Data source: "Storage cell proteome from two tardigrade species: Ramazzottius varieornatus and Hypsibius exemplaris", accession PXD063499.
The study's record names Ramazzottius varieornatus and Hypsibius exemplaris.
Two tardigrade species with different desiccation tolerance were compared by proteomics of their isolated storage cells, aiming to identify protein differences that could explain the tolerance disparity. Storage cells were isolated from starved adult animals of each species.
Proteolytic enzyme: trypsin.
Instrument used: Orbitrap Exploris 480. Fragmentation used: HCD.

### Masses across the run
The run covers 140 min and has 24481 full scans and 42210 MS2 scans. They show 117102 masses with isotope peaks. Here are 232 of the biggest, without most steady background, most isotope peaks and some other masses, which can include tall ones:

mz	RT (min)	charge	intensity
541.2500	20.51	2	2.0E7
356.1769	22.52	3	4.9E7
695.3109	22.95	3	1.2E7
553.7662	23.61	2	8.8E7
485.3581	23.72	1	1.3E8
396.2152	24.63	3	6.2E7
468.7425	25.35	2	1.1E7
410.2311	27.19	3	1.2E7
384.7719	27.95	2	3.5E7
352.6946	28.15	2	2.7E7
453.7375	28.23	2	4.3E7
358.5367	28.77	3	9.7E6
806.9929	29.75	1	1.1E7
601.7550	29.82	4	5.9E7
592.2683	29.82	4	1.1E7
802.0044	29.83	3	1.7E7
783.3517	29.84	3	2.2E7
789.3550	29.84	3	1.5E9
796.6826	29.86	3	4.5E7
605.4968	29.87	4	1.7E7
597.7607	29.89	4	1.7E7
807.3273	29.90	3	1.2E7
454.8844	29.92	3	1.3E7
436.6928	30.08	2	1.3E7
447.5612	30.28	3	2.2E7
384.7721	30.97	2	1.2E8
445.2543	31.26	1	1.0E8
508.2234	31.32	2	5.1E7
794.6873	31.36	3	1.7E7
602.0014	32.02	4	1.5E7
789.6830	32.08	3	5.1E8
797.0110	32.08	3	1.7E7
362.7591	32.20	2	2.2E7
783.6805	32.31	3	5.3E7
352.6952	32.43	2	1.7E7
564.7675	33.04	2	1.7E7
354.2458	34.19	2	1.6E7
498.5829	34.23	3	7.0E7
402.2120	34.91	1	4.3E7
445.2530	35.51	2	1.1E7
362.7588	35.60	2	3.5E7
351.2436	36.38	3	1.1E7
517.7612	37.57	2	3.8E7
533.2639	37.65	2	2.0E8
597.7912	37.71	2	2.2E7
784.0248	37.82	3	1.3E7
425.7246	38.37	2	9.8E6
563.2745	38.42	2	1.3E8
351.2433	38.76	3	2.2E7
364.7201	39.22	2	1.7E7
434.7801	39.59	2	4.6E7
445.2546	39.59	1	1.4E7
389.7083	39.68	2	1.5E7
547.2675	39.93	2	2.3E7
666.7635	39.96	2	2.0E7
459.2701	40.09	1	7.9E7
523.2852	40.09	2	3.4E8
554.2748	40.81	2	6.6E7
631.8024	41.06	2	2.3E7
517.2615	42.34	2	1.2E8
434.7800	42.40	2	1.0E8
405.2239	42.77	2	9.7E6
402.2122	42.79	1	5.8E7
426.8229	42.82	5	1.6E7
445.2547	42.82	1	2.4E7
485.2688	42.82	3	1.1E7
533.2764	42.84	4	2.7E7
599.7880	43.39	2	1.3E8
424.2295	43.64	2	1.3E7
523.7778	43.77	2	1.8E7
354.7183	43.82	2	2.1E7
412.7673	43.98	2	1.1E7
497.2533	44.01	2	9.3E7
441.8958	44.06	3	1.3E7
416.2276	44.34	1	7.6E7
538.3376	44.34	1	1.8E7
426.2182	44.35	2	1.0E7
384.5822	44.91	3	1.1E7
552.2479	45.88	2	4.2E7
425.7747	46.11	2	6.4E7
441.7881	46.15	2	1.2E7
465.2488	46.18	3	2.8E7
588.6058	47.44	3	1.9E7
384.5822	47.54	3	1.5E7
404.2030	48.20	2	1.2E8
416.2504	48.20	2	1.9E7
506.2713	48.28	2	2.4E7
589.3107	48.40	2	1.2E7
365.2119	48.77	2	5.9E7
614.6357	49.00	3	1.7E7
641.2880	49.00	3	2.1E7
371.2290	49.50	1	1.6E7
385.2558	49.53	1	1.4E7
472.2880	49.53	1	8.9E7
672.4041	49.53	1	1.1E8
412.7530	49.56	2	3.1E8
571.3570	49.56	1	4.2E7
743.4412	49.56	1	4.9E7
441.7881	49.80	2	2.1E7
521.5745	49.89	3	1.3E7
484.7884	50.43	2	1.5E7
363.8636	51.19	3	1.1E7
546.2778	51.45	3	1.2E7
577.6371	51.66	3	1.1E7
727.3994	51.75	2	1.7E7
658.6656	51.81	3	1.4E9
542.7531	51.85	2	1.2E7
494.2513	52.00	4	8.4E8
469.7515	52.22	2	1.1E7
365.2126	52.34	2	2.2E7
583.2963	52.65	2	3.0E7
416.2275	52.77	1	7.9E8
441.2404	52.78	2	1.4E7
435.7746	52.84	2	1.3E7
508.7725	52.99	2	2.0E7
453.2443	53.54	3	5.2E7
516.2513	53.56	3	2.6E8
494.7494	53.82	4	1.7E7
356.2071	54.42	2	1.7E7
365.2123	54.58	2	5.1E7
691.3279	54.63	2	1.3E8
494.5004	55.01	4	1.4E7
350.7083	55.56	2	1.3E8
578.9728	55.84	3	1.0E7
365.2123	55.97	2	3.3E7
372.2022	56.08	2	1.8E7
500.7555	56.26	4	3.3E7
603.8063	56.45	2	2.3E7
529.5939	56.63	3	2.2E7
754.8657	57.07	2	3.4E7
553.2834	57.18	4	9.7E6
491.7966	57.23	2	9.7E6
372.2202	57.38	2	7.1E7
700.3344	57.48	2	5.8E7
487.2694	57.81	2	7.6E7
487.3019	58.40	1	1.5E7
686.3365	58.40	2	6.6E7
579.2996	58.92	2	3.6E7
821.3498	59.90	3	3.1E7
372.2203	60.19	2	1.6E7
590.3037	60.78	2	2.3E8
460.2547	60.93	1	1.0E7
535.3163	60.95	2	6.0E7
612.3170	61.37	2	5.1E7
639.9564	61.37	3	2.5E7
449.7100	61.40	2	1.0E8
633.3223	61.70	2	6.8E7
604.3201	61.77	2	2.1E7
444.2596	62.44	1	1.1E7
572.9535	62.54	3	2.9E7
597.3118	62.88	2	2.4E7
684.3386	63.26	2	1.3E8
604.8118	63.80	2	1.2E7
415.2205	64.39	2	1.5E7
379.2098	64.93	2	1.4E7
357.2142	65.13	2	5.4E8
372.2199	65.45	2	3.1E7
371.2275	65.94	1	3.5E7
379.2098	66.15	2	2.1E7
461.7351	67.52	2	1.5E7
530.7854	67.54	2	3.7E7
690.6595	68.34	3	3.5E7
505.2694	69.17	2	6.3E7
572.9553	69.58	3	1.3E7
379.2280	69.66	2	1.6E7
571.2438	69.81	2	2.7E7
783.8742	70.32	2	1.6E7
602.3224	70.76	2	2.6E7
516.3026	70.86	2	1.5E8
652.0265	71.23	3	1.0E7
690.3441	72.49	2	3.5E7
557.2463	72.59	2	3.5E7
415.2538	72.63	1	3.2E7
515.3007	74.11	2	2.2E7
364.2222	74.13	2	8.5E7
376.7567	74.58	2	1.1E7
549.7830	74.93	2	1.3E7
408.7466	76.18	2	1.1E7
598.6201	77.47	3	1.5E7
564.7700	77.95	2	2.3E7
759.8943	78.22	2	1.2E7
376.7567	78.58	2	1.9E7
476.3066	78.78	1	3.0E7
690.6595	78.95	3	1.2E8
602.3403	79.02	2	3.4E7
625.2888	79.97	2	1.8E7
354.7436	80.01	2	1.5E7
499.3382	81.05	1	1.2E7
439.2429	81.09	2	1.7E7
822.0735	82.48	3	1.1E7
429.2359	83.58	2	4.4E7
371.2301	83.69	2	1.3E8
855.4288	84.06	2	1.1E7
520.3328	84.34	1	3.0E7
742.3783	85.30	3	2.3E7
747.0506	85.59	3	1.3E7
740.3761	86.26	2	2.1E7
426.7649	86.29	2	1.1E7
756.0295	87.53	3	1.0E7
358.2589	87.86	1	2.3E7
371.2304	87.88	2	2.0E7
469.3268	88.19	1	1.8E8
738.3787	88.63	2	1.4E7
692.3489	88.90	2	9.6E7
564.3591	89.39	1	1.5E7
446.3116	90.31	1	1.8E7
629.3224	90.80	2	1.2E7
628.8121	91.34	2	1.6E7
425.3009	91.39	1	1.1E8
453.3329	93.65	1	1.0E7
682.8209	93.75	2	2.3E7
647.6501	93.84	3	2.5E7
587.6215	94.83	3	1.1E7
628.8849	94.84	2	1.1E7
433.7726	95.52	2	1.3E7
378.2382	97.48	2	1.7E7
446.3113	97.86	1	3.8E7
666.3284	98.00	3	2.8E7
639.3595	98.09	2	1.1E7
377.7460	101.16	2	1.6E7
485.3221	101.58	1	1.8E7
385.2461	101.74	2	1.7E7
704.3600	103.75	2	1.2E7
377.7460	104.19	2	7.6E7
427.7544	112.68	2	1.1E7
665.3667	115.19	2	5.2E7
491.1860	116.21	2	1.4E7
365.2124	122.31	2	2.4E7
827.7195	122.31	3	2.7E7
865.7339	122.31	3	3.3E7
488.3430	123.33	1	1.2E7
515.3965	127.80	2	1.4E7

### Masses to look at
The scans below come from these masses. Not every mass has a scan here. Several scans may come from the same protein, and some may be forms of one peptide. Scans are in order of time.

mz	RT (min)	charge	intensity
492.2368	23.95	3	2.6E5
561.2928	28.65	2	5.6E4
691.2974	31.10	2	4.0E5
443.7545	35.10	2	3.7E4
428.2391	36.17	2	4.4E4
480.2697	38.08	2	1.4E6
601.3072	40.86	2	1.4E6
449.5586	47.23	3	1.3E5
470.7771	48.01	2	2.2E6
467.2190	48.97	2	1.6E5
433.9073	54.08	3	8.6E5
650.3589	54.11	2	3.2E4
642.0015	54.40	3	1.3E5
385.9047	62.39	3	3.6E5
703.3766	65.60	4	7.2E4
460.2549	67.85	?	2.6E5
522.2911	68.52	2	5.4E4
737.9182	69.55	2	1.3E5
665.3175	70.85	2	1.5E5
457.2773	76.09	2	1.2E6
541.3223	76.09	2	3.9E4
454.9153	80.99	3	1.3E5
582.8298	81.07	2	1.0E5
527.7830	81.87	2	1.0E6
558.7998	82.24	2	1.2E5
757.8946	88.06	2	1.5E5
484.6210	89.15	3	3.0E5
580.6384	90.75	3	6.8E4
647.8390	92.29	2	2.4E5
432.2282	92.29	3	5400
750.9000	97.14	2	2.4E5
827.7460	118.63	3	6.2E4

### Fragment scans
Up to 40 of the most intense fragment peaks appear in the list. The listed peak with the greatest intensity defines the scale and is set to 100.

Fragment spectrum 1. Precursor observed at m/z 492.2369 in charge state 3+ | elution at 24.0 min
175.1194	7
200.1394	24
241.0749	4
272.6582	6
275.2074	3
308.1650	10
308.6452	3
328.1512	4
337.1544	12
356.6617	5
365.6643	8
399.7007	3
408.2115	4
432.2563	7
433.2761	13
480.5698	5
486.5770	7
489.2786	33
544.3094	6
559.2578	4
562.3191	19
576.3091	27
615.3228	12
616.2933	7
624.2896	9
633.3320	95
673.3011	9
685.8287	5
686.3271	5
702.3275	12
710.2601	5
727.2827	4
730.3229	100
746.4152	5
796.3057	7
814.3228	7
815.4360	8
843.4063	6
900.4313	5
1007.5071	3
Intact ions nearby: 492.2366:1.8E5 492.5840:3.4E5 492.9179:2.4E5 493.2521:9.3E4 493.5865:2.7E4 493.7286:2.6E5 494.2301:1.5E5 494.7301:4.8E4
Top candidate: NICHGSDSVESAKK - 99%
Fragment assignments: [(200.1394, "a2"), (272.6582, "y5-H2O++"), (275.2074, "y2"), (433.2761, "y4"), (544.3094, "y5-H2O"), (562.3191, "y5"), (624.2896, "y12++"), (710.2601, "b7-NH3"), (727.2827, "b7"), (796.3057, "b8-H2O"), (814.3228, "b8"), (1007.5071, "y10")]

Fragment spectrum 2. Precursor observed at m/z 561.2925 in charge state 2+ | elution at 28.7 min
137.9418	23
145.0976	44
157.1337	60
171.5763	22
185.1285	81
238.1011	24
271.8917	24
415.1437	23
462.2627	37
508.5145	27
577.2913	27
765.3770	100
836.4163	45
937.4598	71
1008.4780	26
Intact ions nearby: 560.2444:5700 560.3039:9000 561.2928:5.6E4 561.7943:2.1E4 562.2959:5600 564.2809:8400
Top candidate: LATASTDSTVR - 99%
Fragment assignments: [(157.1337, "a2"), (185.1285, "b2"), (462.2627, "y4"), (577.2913, "y5"), (765.3770, "y7"), (836.4163, "y8"), (937.4598, "y9"), (1008.4780, "y10")]

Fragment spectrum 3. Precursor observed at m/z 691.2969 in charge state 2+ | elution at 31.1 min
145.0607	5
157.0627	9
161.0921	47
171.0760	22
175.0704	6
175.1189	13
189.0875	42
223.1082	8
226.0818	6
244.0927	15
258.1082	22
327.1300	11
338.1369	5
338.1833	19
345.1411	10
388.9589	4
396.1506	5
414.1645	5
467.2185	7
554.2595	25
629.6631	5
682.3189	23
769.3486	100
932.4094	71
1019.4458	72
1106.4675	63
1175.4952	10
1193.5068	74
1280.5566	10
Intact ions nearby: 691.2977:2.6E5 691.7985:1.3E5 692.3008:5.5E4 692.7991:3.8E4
Top candidate: TSSSSYSQSEYR - 99%
Fragment assignments: [(157.0627, "int(SS-H2O)"), (161.0921, "a2"), (171.0760, "b2-H2O"), (175.0704, "int(SS)"), (175.1189, "y1"), (189.0875, "b2"), (258.1082, "b3-H2O"), (338.1369, "int(SSY)"), (338.1833, "y2"), (345.1411, "b4-H2O"), (467.2185, "y3"), (554.2595, "y4"), (682.3189, "y5"), (769.3486, "y6"), (932.4094, "y7"), (1019.4458, "y8"), (1106.4675, "y9"), (1175.4952, "y10-H2O"), (1193.5068, "y10"), (1280.5566, "y11")]

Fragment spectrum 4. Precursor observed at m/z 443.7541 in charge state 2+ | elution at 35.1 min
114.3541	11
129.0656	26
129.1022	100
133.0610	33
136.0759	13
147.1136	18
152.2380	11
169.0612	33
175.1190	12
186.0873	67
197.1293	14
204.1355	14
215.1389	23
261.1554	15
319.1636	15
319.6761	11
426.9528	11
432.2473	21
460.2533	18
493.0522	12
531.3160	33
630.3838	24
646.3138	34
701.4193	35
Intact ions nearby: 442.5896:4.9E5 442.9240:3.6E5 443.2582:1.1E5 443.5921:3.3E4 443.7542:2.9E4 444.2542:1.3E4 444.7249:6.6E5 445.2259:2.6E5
Top candidate: GQAVVLN[Deamidated]GK - 99%
Fragment assignments: [(129.1022, "y1-H2O"), (147.1136, "y1"), (169.0612, "b2-NH3"), (186.0873, "b2"), (204.1355, "y2"), (319.1636, "y3"), (432.2473, "y4"), (531.3160, "y5"), (630.3838, "y6"), (701.4193, "y7")]

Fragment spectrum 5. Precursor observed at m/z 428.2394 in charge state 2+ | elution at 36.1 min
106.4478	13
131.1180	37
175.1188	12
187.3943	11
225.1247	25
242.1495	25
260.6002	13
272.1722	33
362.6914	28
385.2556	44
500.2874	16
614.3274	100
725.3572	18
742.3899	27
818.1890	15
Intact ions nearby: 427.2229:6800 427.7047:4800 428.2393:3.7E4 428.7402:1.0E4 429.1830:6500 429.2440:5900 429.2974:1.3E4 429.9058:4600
Top candidate: LQNDLPR - 99%
Fragment assignments: [(175.1188, "y1"), (225.1247, "b2-NH3"), (242.1495, "b2"), (272.1722, "y2"), (362.6914, "y6-H2O++"), (385.2556, "y3"), (500.2874, "y4"), (614.3274, "y5"), (725.3572, "y6-NH3"), (742.3899, "y6")]

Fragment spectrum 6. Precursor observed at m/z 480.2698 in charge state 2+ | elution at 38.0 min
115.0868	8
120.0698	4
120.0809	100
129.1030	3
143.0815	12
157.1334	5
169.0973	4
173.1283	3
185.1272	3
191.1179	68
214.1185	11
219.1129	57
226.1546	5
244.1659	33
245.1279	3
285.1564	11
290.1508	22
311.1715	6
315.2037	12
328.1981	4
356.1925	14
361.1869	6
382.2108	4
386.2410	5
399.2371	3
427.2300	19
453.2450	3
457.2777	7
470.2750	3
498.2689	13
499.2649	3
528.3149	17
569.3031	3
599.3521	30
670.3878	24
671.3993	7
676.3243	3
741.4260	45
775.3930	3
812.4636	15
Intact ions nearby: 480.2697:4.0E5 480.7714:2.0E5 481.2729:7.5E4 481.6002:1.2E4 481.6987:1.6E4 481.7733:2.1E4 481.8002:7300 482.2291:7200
Top candidate: FAAAAAAAAPK - 99%
Fragment assignments: [(115.0868, "int(AA-CO)"), (120.0809, "imm(F)"), (129.1030, "y1-H2O"), (143.0815, "int(AA)"), (169.0973, "int(AP)"), (191.1179, "a2"), (214.1185, "int(AAA)"), (219.1129, "b2"), (226.1546, "y2-H2O"), (244.1659, "y2"), (285.1564, "int(AAAA)"), (290.1508, "b3"), (311.1715, "int(AAAP)"), (315.2037, "y3"), (361.1869, "b4"), (386.2410, "y4"), (457.2777, "y5"), (528.3149, "y6"), (599.3521, "y7"), (670.3878, "y8"), (741.4260, "y9"), (812.4636, "y10")]

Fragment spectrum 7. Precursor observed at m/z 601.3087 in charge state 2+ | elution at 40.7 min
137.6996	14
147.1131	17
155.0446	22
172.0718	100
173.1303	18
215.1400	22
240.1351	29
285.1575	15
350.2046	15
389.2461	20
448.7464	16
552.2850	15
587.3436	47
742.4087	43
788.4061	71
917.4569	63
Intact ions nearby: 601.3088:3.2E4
Top candidate: GNLESNPTLEK - 99%
Fragment assignments: [(147.1131, "y1"), (155.0446, "b2-NH3"), (172.0718, "b2"), (215.1400, "int(TL)"), (285.1575, "b3"), (389.2461, "y3"), (587.3436, "y5"), (788.4061, "y7"), (917.4569, "y8")]

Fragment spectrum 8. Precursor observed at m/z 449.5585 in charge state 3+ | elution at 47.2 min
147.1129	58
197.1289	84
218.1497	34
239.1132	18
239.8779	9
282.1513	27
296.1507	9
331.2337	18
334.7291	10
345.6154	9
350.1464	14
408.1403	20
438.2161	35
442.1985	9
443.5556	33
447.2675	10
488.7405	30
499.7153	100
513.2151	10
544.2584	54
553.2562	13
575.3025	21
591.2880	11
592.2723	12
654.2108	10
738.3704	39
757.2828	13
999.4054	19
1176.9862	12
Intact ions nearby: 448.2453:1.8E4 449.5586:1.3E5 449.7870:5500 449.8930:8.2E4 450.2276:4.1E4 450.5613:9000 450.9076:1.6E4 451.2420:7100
Top candidate: QLETHYEDLAK - 99%
Fragment assignments: [(147.1129, "y1"), (218.1497, "y2"), (239.1132, "int(TH)"), (296.1507, "b5-H2O++"), (331.2337, "y3"), (408.1403, "int(YED)"), (438.2161, "y7++"), (442.1985, "b7-H2O++"), (443.5556, "precursor-H2O+++"), (488.7405, "y8++"), (499.7153, "b8-H2O++"), (544.2584, "y9-H2O++"), (553.2562, "y9++"), (575.3025, "y5"), (591.2880, "b5-H2O"), (592.2723, "b5-NH3"), (738.3704, "y6"), (999.4054, "b8-NH3")]

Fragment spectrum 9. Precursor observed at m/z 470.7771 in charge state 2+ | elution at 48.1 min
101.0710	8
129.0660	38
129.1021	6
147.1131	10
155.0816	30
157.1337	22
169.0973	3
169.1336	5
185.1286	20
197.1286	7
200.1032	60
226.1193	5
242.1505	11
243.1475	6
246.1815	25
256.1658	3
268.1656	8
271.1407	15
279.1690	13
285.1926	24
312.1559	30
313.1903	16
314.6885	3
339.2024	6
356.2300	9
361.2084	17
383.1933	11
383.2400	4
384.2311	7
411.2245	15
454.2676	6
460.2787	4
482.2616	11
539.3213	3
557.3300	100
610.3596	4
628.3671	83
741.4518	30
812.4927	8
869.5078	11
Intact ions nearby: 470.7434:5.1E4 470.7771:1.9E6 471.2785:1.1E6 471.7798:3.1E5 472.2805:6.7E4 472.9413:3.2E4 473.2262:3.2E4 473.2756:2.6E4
Top candidate: AGALAPVDVK - 99%
Fragment assignments: [(101.0710, "a2"), (129.0660, "b2"), (129.1021, "y1-H2O"), (147.1131, "y1"), (157.1337, "int(AL-CO)"), (169.0973, "int(AP)"), (169.1336, "int(PV-CO)"), (185.1286, "int(AL)"), (197.1286, "int(PV)"), (200.1032, "b3"), (242.1505, "int(GAL)"), (246.1815, "y2"), (256.1658, "int(ALA)"), (268.1656, "int(APV)"), (279.1690, "y5++"), (285.1926, "a4"), (312.1559, "int(PVD)"), (313.1903, "b4"), (314.6885, "y6++"), (361.2084, "y3"), (383.1933, "int(APVD)"), (411.2245, "int(PVDV)"), (460.2787, "y4"), (539.3213, "y5-H2O"), (557.3300, "y5"), (610.3596, "y6-H2O"), (628.3671, "y6"), (741.4518, "y7"), (812.4927, "y8"), (869.5078, "y9")]

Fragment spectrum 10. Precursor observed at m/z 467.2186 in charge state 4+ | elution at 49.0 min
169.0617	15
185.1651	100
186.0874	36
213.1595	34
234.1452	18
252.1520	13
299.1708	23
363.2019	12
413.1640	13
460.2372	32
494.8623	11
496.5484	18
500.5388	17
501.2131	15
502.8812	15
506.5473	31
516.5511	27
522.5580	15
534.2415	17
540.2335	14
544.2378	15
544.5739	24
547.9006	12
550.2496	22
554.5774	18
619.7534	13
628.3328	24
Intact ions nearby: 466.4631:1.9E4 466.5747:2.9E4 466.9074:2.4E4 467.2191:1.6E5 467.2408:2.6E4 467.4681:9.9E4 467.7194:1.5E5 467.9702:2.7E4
Top candidate: no confident match

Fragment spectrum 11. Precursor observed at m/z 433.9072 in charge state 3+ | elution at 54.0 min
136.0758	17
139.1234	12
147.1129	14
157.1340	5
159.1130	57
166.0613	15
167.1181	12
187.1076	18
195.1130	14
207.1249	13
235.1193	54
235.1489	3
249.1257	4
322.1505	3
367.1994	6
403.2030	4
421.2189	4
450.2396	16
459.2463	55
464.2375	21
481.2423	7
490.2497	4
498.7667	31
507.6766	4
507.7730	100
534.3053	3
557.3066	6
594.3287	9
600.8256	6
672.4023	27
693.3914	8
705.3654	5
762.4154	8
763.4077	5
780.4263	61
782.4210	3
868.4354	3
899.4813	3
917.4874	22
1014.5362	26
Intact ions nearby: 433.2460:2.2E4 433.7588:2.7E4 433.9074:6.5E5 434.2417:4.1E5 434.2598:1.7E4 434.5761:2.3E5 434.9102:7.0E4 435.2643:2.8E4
Top candidate: VSVPHSVLNGYK - 99%
Fragment assignments: [(136.0758, "imm(Y)"), (147.1129, "y1"), (159.1130, "a2"), (187.1076, "b2"), (207.1249, "int(PH-CO)"), (235.1193, "int(PH)"), (322.1505, "int(PHS)"), (367.1994, "y3"), (421.2189, "int(SVPH)"), (450.2396, "y8-H2O++"), (459.2463, "y8++"), (481.2423, "y4"), (498.7667, "y9-H2O++"), (507.7730, "y9++"), (534.3053, "int(PHSVL)"), (557.3066, "y10++"), (594.3287, "y5"), (600.8256, "y11++"), (693.3914, "y6"), (762.4154, "y7-H2O"), (763.4077, "y7-NH3"), (780.4263, "y7"), (899.4813, "y8-H2O"), (917.4874, "y8"), (1014.5362, "y9")]

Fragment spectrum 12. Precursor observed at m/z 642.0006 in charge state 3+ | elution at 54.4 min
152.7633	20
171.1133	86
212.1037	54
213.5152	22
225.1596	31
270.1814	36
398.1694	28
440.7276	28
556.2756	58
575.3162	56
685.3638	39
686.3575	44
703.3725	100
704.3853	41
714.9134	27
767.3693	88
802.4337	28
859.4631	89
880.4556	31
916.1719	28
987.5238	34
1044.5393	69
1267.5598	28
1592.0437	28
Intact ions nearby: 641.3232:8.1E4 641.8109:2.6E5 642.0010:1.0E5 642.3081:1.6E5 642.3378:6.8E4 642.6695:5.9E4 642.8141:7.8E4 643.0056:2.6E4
Top candidate: VAVNGDPNLGQGVQTNAAAK - 99%
Fragment assignments: [(171.1133, "b2"), (212.1037, "int(PN)"), (270.1814, "b3"), (556.2756, "b6"), (575.3162, "y6"), (685.3638, "y7-H2O"), (703.3725, "y7"), (767.3693, "b8"), (802.4337, "y8"), (859.4631, "y9"), (880.4556, "b9"), (987.5238, "y10"), (1044.5393, "y11")]

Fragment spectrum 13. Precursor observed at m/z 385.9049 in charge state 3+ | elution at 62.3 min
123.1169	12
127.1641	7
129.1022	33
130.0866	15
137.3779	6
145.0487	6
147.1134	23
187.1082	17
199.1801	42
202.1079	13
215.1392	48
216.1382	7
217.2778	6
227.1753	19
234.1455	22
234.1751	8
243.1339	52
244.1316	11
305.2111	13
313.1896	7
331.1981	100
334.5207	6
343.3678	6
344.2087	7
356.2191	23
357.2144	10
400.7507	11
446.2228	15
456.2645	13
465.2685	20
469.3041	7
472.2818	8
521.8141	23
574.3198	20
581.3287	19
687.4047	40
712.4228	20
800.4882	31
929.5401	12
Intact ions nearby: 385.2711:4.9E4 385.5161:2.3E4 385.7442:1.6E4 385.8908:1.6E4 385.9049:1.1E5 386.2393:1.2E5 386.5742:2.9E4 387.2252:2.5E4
Top candidate: ILEILKDPSK - 99%
Fragment assignments: [(129.1022, "y1-H2O"), (130.0866, "y1-NH3"), (147.1134, "y1"), (199.1801, "a2"), (215.1392, "int(LE-CO)"), (216.1382, "y2-H2O"), (227.1753, "b2"), (234.1455, "y2"), (243.1339, "int(LE)"), (244.1316, "int(KD)"), (313.1896, "y3-H2O"), (331.1981, "y3"), (344.2087, "y6++"), (356.2191, "b3"), (357.2144, "int(LKD)"), (400.7507, "y7++"), (446.2228, "y4"), (456.2645, "y8-H2O++"), (465.2685, "y8++"), (469.3041, "b4"), (521.8141, "y9++"), (574.3198, "y5"), (687.4047, "y6"), (800.4882, "y7"), (929.5401, "y8")]

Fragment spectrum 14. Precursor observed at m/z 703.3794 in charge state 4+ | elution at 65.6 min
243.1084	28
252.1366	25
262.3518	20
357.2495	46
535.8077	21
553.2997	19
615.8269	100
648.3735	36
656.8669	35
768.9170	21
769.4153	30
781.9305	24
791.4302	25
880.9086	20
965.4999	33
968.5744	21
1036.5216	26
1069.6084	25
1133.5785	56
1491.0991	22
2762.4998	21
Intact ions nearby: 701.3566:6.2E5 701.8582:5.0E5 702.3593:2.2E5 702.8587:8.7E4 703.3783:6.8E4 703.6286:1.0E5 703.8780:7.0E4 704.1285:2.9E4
Top candidate: NQPLVVHTIHATPATPPASTEYQPLK - 90%
Fragment assignments: [(243.1084, "b2"), (357.2495, "y3"), (615.8269, "y11++"), (648.3735, "y5"), (781.9305, "b15-H2O++"), (965.4999, "y8"), (1036.5216, "y9"), (1133.5785, "y10")]

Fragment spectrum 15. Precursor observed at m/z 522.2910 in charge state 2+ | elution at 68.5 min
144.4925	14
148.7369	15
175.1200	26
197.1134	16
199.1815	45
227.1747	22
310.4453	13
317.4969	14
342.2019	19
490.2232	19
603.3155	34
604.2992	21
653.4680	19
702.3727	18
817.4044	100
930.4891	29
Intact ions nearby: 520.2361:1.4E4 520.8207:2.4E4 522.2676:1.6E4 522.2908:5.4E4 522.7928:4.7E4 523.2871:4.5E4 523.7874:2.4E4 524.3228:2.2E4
Top candidate: ILDVIAEDR - 99%
Fragment assignments: [(175.1200, "y1"), (199.1815, "a2"), (227.1747, "b2"), (342.2019, "b3"), (490.2232, "y4"), (603.3155, "y5"), (702.3727, "y6"), (817.4044, "y7"), (930.4891, "y8")]

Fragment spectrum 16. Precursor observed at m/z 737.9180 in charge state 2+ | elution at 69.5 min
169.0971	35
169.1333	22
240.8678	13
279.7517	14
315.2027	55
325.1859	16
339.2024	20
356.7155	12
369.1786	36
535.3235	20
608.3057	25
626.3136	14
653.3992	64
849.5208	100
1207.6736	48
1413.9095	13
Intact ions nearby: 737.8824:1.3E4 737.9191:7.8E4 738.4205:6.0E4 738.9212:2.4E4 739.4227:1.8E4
Top candidate: APVGDSVPVPGALPAK - 90%
Fragment assignments: [(169.0971, "b2"), (315.2027, "y3"), (325.1859, "b4"), (339.2024, "int(PGAL)"), (369.1786, "int(PVGD)"), (535.3235, "int(PVPGAL)"), (608.3057, "b7-H2O"), (626.3136, "b7"), (653.3992, "y7"), (849.5208, "y9"), (1207.6736, "y13")]

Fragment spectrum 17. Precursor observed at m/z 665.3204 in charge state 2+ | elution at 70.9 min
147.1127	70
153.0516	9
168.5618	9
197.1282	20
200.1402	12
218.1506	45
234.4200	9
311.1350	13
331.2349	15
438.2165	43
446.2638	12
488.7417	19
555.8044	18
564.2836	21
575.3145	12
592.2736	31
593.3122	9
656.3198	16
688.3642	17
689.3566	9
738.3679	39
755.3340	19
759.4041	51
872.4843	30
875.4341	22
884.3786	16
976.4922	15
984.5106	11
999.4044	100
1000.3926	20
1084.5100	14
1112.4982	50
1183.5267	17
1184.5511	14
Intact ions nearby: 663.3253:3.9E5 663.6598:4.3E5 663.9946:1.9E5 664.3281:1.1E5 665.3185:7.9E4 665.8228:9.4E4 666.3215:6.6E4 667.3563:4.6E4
Compared with scan 8, this peptide measures about 17.03 Da lighter. Shared peaks include that scan's y1, y2, y3, y5, y6, y7++ and y8++.
Top candidate: [Gln->pyro-Glu]-QLETHYEDLAK - 99%
Fragment assignments: [(147.1127, "y1"), (197.1282, "a2"), (200.1402, "y2-H2O"), (218.1506, "y2"), (331.2349, "y3"), (438.2165, "y7++"), (446.2638, "y4"), (488.7417, "y8++"), (575.3145, "y5"), (592.2736, "b5"), (656.3198, "precursor-H2O++"), (738.3679, "y6"), (755.3340, "b6"), (875.4341, "y7"), (884.3786, "b7"), (999.4044, "b8"), (1112.4982, "b9"), (1183.5267, "b10")]

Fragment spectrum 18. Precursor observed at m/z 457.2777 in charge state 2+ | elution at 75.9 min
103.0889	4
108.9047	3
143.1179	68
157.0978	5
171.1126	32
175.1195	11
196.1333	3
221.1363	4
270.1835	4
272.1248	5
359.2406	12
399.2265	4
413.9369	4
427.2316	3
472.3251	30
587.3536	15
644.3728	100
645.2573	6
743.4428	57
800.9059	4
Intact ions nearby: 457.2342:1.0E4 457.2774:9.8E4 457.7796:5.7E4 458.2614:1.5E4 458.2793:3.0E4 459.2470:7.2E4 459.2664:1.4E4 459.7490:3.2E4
Top candidate: GLVGDIIAR - 99%
Fragment assignments: [(143.1179, "a2"), (157.0978, "int(VG)"), (171.1126, "b2"), (175.1195, "y1"), (270.1835, "b3"), (272.1248, "int(VGD)"), (359.2406, "y3"), (399.2265, "int(GDII)"), (472.3251, "y4"), (587.3536, "y5"), (644.3728, "y6"), (743.4428, "y7")]

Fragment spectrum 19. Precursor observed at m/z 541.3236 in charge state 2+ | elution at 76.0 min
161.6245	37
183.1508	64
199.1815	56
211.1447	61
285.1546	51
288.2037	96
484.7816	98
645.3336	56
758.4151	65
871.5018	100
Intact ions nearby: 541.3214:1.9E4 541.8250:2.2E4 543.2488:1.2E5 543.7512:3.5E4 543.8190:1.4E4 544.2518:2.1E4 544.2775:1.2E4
Top candidate: LPLLQNDLR - 95%
Fragment assignments: [(183.1508, "a2"), (211.1447, "b2"), (288.2037, "y2"), (484.7816, "y8++"), (645.3336, "y5"), (758.4151, "y6"), (871.5018, "y7")]

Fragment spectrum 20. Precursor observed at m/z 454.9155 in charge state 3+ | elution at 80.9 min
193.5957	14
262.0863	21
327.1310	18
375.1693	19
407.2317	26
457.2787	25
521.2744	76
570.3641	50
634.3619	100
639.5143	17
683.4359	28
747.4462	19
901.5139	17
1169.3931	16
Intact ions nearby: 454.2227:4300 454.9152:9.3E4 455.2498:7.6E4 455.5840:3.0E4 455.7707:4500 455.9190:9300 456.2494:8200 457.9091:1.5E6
Top candidate: VGASEATLLNM[Oxidation]LK - 90%
Fragment assignments: [(262.0863, "int(NM[Oxidation])"), (375.1693, "int(LNM[Oxidation])"), (407.2317, "y3"), (457.2787, "y4-CH4SO"), (521.2744, "y4"), (570.3641, "y5-CH4SO"), (634.3619, "y5"), (747.4462, "y6"), (901.5139, "y8-H2O")]

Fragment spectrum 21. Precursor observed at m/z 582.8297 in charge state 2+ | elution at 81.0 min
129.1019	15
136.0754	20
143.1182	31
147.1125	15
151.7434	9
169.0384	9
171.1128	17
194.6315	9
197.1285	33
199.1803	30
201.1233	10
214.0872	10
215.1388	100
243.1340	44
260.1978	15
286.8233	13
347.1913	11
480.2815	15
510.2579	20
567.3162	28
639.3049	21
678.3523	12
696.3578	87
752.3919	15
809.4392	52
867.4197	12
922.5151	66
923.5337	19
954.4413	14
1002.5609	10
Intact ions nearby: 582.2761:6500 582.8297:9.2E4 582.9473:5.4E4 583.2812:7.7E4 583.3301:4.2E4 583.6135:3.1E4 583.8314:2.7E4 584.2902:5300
Top candidate: EILIESGYLK - 99%
Fragment assignments: [(129.1019, "y1-H2O"), (136.0754, "imm(Y)"), (147.1125, "y1"), (215.1388, "a2"), (243.1340, "b2"), (260.1978, "y2"), (480.2815, "y4"), (567.3162, "y5"), (678.3523, "y6-H2O"), (696.3578, "y6"), (809.4392, "y7"), (922.5151, "y8")]

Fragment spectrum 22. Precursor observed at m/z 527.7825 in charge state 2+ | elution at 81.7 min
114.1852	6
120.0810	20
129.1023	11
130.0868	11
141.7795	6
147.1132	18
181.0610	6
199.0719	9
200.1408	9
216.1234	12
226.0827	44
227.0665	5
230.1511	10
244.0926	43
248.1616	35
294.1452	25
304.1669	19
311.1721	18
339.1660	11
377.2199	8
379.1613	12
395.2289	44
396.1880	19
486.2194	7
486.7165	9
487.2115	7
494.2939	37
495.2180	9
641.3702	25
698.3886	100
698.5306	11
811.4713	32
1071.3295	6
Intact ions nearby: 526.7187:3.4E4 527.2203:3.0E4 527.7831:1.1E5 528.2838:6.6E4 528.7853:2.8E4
Top candidate: ENIGFVFTK - 99%
Fragment assignments: [(120.0810, "imm(F)"), (129.1023, "y1-H2O"), (130.0868, "y1-NH3"), (147.1132, "y1"), (226.0827, "b2-H2O"), (227.0665, "b2-NH3"), (230.1511, "y2-H2O"), (244.0926, "b2"), (248.1616, "y2"), (304.1669, "int(GFV)"), (339.1660, "b3-H2O"), (377.2199, "y3-H2O"), (395.2289, "y3"), (396.1880, "b4-H2O"), (494.2939, "y4"), (641.3702, "y5"), (698.3886, "y6"), (811.4713, "y7")]

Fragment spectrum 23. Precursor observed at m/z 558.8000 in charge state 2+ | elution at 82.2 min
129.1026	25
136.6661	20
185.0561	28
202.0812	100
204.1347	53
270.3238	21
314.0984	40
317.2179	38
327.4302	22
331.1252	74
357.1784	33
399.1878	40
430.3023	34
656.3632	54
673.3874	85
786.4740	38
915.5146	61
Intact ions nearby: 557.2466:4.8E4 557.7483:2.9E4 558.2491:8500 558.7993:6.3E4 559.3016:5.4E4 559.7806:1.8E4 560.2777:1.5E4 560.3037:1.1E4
Top candidate: SNEIQDLLGK - 99%
Fragment assignments: [(129.1026, "y1-H2O"), (185.0561, "b2-NH3"), (202.0812, "b2"), (204.1347, "y2"), (314.0984, "b3-NH3"), (317.2179, "y3"), (331.1252, "b3"), (357.1784, "int(NEI)"), (430.3023, "y4"), (656.3632, "y6-NH3"), (673.3874, "y6"), (786.4740, "y7"), (915.5146, "y8")]

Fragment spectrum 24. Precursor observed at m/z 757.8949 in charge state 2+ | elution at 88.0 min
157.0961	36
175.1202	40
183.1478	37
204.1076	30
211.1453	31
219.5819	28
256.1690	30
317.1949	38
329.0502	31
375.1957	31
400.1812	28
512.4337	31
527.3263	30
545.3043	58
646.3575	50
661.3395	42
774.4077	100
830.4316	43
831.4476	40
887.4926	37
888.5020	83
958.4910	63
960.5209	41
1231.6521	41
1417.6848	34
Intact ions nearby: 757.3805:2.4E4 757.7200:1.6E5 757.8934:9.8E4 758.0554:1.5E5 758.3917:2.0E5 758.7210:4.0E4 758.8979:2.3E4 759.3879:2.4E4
Top candidate: VGQDDLIQTIDAAR - 99%
Fragment assignments: [(157.0961, "b2"), (175.1202, "y1"), (317.1949, "y3"), (400.1812, "b4"), (545.3043, "y5"), (646.3575, "y6"), (774.4077, "y7"), (887.4926, "y8")]

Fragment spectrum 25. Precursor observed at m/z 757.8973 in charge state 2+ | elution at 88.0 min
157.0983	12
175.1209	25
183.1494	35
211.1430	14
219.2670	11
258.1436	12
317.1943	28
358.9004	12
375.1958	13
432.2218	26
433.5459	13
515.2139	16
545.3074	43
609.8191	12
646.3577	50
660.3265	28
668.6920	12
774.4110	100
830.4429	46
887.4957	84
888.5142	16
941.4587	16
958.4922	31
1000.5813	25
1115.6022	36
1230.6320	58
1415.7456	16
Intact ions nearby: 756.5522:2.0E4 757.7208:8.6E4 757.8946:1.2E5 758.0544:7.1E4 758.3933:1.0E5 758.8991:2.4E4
The same precursor as scan 24 and at about the same time. Recurring here: that scan's b2, y1, y3, y5, y6, y7 and y8.
Top candidate: VGQDDLIQTIDAAR - 99%
Fragment assignments: [(157.0983, "b2"), (175.1209, "y1"), (317.1943, "y3"), (432.2218, "y4"), (515.2139, "b5"), (545.3074, "y5"), (646.3577, "y6"), (774.4110, "y7"), (887.4957, "y8"), (1000.5813, "y9"), (1115.6022, "y10"), (1230.6320, "y11")]

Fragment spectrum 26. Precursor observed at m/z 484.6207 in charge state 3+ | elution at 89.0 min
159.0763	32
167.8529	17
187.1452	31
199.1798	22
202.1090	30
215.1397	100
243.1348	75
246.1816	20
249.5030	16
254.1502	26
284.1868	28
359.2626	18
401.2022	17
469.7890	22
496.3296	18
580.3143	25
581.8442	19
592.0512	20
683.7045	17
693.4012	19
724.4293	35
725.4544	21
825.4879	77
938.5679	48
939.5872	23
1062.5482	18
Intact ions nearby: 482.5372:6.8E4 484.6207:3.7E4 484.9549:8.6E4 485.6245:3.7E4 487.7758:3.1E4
Top candidate: GTIEILTEVHLVK - 99%
Fragment assignments: [(159.0763, "b2"), (187.1452, "int(TI-CO)"), (215.1397, "int(TI)"), (243.1348, "int(IE)"), (246.1816, "y2"), (254.1502, "b3-H2O"), (359.2626, "y3"), (401.2022, "b4"), (469.7890, "y8++"), (496.3296, "y4"), (581.8442, "y10-H2O++"), (724.4293, "y6"), (825.4879, "y7"), (938.5679, "y8")]

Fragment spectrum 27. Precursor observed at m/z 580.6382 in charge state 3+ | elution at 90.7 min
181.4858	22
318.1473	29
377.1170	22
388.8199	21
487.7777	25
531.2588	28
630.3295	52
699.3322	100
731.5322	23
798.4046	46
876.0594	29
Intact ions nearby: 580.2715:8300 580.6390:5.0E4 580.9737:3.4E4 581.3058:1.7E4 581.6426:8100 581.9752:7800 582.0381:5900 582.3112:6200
Top candidate: AM[Oxidation]VVNVAQLVSYSQSK - 90%
Fragment assignments: [(318.1473, "b3"), (531.2588, "b5"), (630.3295, "b6"), (699.3322, "y6"), (798.4046, "y7")]

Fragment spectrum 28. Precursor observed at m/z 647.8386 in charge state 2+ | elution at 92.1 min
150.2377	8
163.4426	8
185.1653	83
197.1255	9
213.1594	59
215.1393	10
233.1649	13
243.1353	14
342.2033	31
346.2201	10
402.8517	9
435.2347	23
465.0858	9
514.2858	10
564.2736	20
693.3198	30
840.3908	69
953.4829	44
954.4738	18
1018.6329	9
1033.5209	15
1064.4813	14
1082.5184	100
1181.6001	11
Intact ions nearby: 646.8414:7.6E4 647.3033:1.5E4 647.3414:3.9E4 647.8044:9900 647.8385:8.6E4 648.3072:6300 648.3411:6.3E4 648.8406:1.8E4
Top candidate: LVELFEEYPR - 99%
Fragment assignments: [(185.1653, "a2"), (213.1594, "b2"), (215.1393, "int(EL-CO)"), (243.1353, "int(EL)"), (342.2033, "b3"), (435.2347, "y3"), (564.2736, "y4"), (693.3198, "y5"), (840.3908, "y6"), (953.4829, "y7"), (1082.5184, "y8"), (1181.6001, "y9")]

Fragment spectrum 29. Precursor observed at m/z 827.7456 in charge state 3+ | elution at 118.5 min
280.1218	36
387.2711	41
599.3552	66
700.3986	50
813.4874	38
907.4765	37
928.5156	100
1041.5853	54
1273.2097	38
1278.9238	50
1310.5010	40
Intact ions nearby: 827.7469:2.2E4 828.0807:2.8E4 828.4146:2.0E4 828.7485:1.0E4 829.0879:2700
Top candidate: QVYDNGSTYDPSILDITPDVLR - 90%
Fragment assignments: [(387.2711, "y3"), (599.3552, "y5"), (700.3986, "y6"), (813.4874, "y7"), (928.5156, "y8"), (1041.5853, "y9"), (1310.5010, "b12-NH3")]

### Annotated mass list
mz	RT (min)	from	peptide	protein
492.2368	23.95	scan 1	NICHGSDSVESAKK	Nucleoside diphosphate kinase (A0A1W0WKC0)
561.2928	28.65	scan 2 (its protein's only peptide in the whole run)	LATASTDSTVR	WD repeat-containing protein 61 (A0A1W0WRG8) (rests on one peptide)
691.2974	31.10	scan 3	TSSSSYSQSEYR	Aquaporin-10 (A0A1W0X272)
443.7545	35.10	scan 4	GQAVVLN[Deamidated]GK	Large ribosomal subunit protein uL10 (A0A1W0XCG1)
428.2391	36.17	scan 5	LQNDLPR	Cubilin (A0A1W0WY18)
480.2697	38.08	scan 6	FAAAAAAAAPK	Large ribosomal subunit protein uL10 (A0A1W0XCG1)
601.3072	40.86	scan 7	GNLESNPTLEK	Large ribosomal subunit protein uL10 (A0A1W0XCG1)
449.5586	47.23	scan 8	QLETHYEDLAK	Nucleoside diphosphate kinase (A0A1W0WKC0)
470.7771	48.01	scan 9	AGALAPVDVK	Large ribosomal subunit protein uL10 (A0A1W0XCG1)
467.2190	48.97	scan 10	unassigned	-
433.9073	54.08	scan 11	VSVPHSVLNGYK	Large ribosomal subunit protein uL10 (A0A1W0XCG1)
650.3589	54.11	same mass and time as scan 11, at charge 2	VSVPHSVLNGYK	Large ribosomal subunit protein uL10 (A0A1W0XCG1)
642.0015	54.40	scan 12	VAVNGDPNLGQGVQTNAAAK	Chitin-binding type-2 domain-containing protein (A0A1W0WKC1)
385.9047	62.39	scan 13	ILEILKDPSK	Large ribosomal subunit protein uL10 (A0A1W0XCG1)
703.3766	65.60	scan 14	NQPLVVHTIHATPATPPASTEYQPLK	Aquaporin-10 (A0A1W0X272)
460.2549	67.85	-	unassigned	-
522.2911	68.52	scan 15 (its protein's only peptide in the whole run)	ILDVIAEDR	UBX domain-containing protein 1 (A0A1W0WQS2) (rests on one peptide)
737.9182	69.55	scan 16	APVGDSVPVPGALPAK	Mitochondrial 2-oxoglutarate/malate carrier protein (A0A1W0WVW3)
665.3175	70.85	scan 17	[Gln->pyro-Glu]-QLETHYEDLAK	Nucleoside diphosphate kinase (A0A1W0WKC0)
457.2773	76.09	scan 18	GLVGDIIAR	Nucleoside diphosphate kinase (A0A1W0WKC0)
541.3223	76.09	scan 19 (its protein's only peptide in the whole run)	LPLLQNDLR	Methylcrotonoyl-CoA carboxylase subunit alpha, mitochondrial (A0A9X6NGA5) (rests on one peptide)
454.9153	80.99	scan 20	VGASEATLLNM[Oxidation]LK	Large ribosomal subunit protein uL10 (A0A1W0XCG1)
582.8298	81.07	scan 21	EILIESGYLK	Mitochondrial 2-oxoglutarate/malate carrier protein (A0A1W0WVW3)
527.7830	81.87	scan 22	ENIGFVFTK	Large ribosomal subunit protein uL10 (A0A1W0XCG1)
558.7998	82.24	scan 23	SNEIQDLLGK	Chitin-binding type-2 domain-containing protein (A0A1W0WKC1)
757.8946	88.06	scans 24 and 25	VGQDDLIQTIDAAR	Cubilin (A0A1W0WY18)
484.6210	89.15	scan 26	GTIEILTEVHLVK	Large ribosomal subunit protein uL10 (A0A1W0XCG1)
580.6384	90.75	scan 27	AM[Oxidation]VVNVAQLVSYSQSK	Mitochondrial 2-oxoglutarate/malate carrier protein (A0A1W0WVW3)
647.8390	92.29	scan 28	LVELFEEYPR	Large ribosomal subunit protein uL10 (A0A1W0XCG1)
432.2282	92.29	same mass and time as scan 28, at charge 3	LVELFEEYPR	Large ribosomal subunit protein uL10 (A0A1W0XCG1)
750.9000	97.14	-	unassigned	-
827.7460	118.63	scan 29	QVYDNGSTYDPSILDITPDVLR	Large ribosomal subunit protein uL10 (A0A1W0XCG1)

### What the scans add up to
- Scans 1, 8, 17 and 18: 3 peptides of Nucleoside diphosphate kinase (BV898_10247, A0A1W0WKC0). These scans cover residues 19-27, 47-57 and 115-128 of its 152 residues.
- Scans 3 and 14: 2 peptides of Aquaporin-10 (BV898_04475, A0A1W0X272). These scans cover residues 315-352 of its 352 residues.
- Scans 4, 6, 7, 9, 11, 13, 20, 22, 26, 28 and 29: 11 peptides of Large ribosomal subunit protein uL10 (BV898_00830, A0A1W0XCG1). These scans cover residues 47-56, 79-87, 97-107, 114-122, 143-152, 180-192, 197-209, 221-242, 265-276 and 295-315 of its 350 residues.
- Scans 5, 24 and 25: 2 peptides of Cubilin (BV898_05891, A0A1W0WY18). These scans cover residues 39-45 and 74-87 of its 608 residues.
- Scans 12 and 23: 2 peptides of Chitin-binding type-2 domain-containing protein (BV898_10233, A0A1W0WKC1). These scans cover residues 341-360 and 390-399 of its 502 residues.
- Scans 16, 21 and 27: 3 peptides of Mitochondrial 2-oxoglutarate/malate carrier protein (BV898_06584, A0A1W0WVW3). These scans cover residues 7-22 and 212-237 of its 333 residues.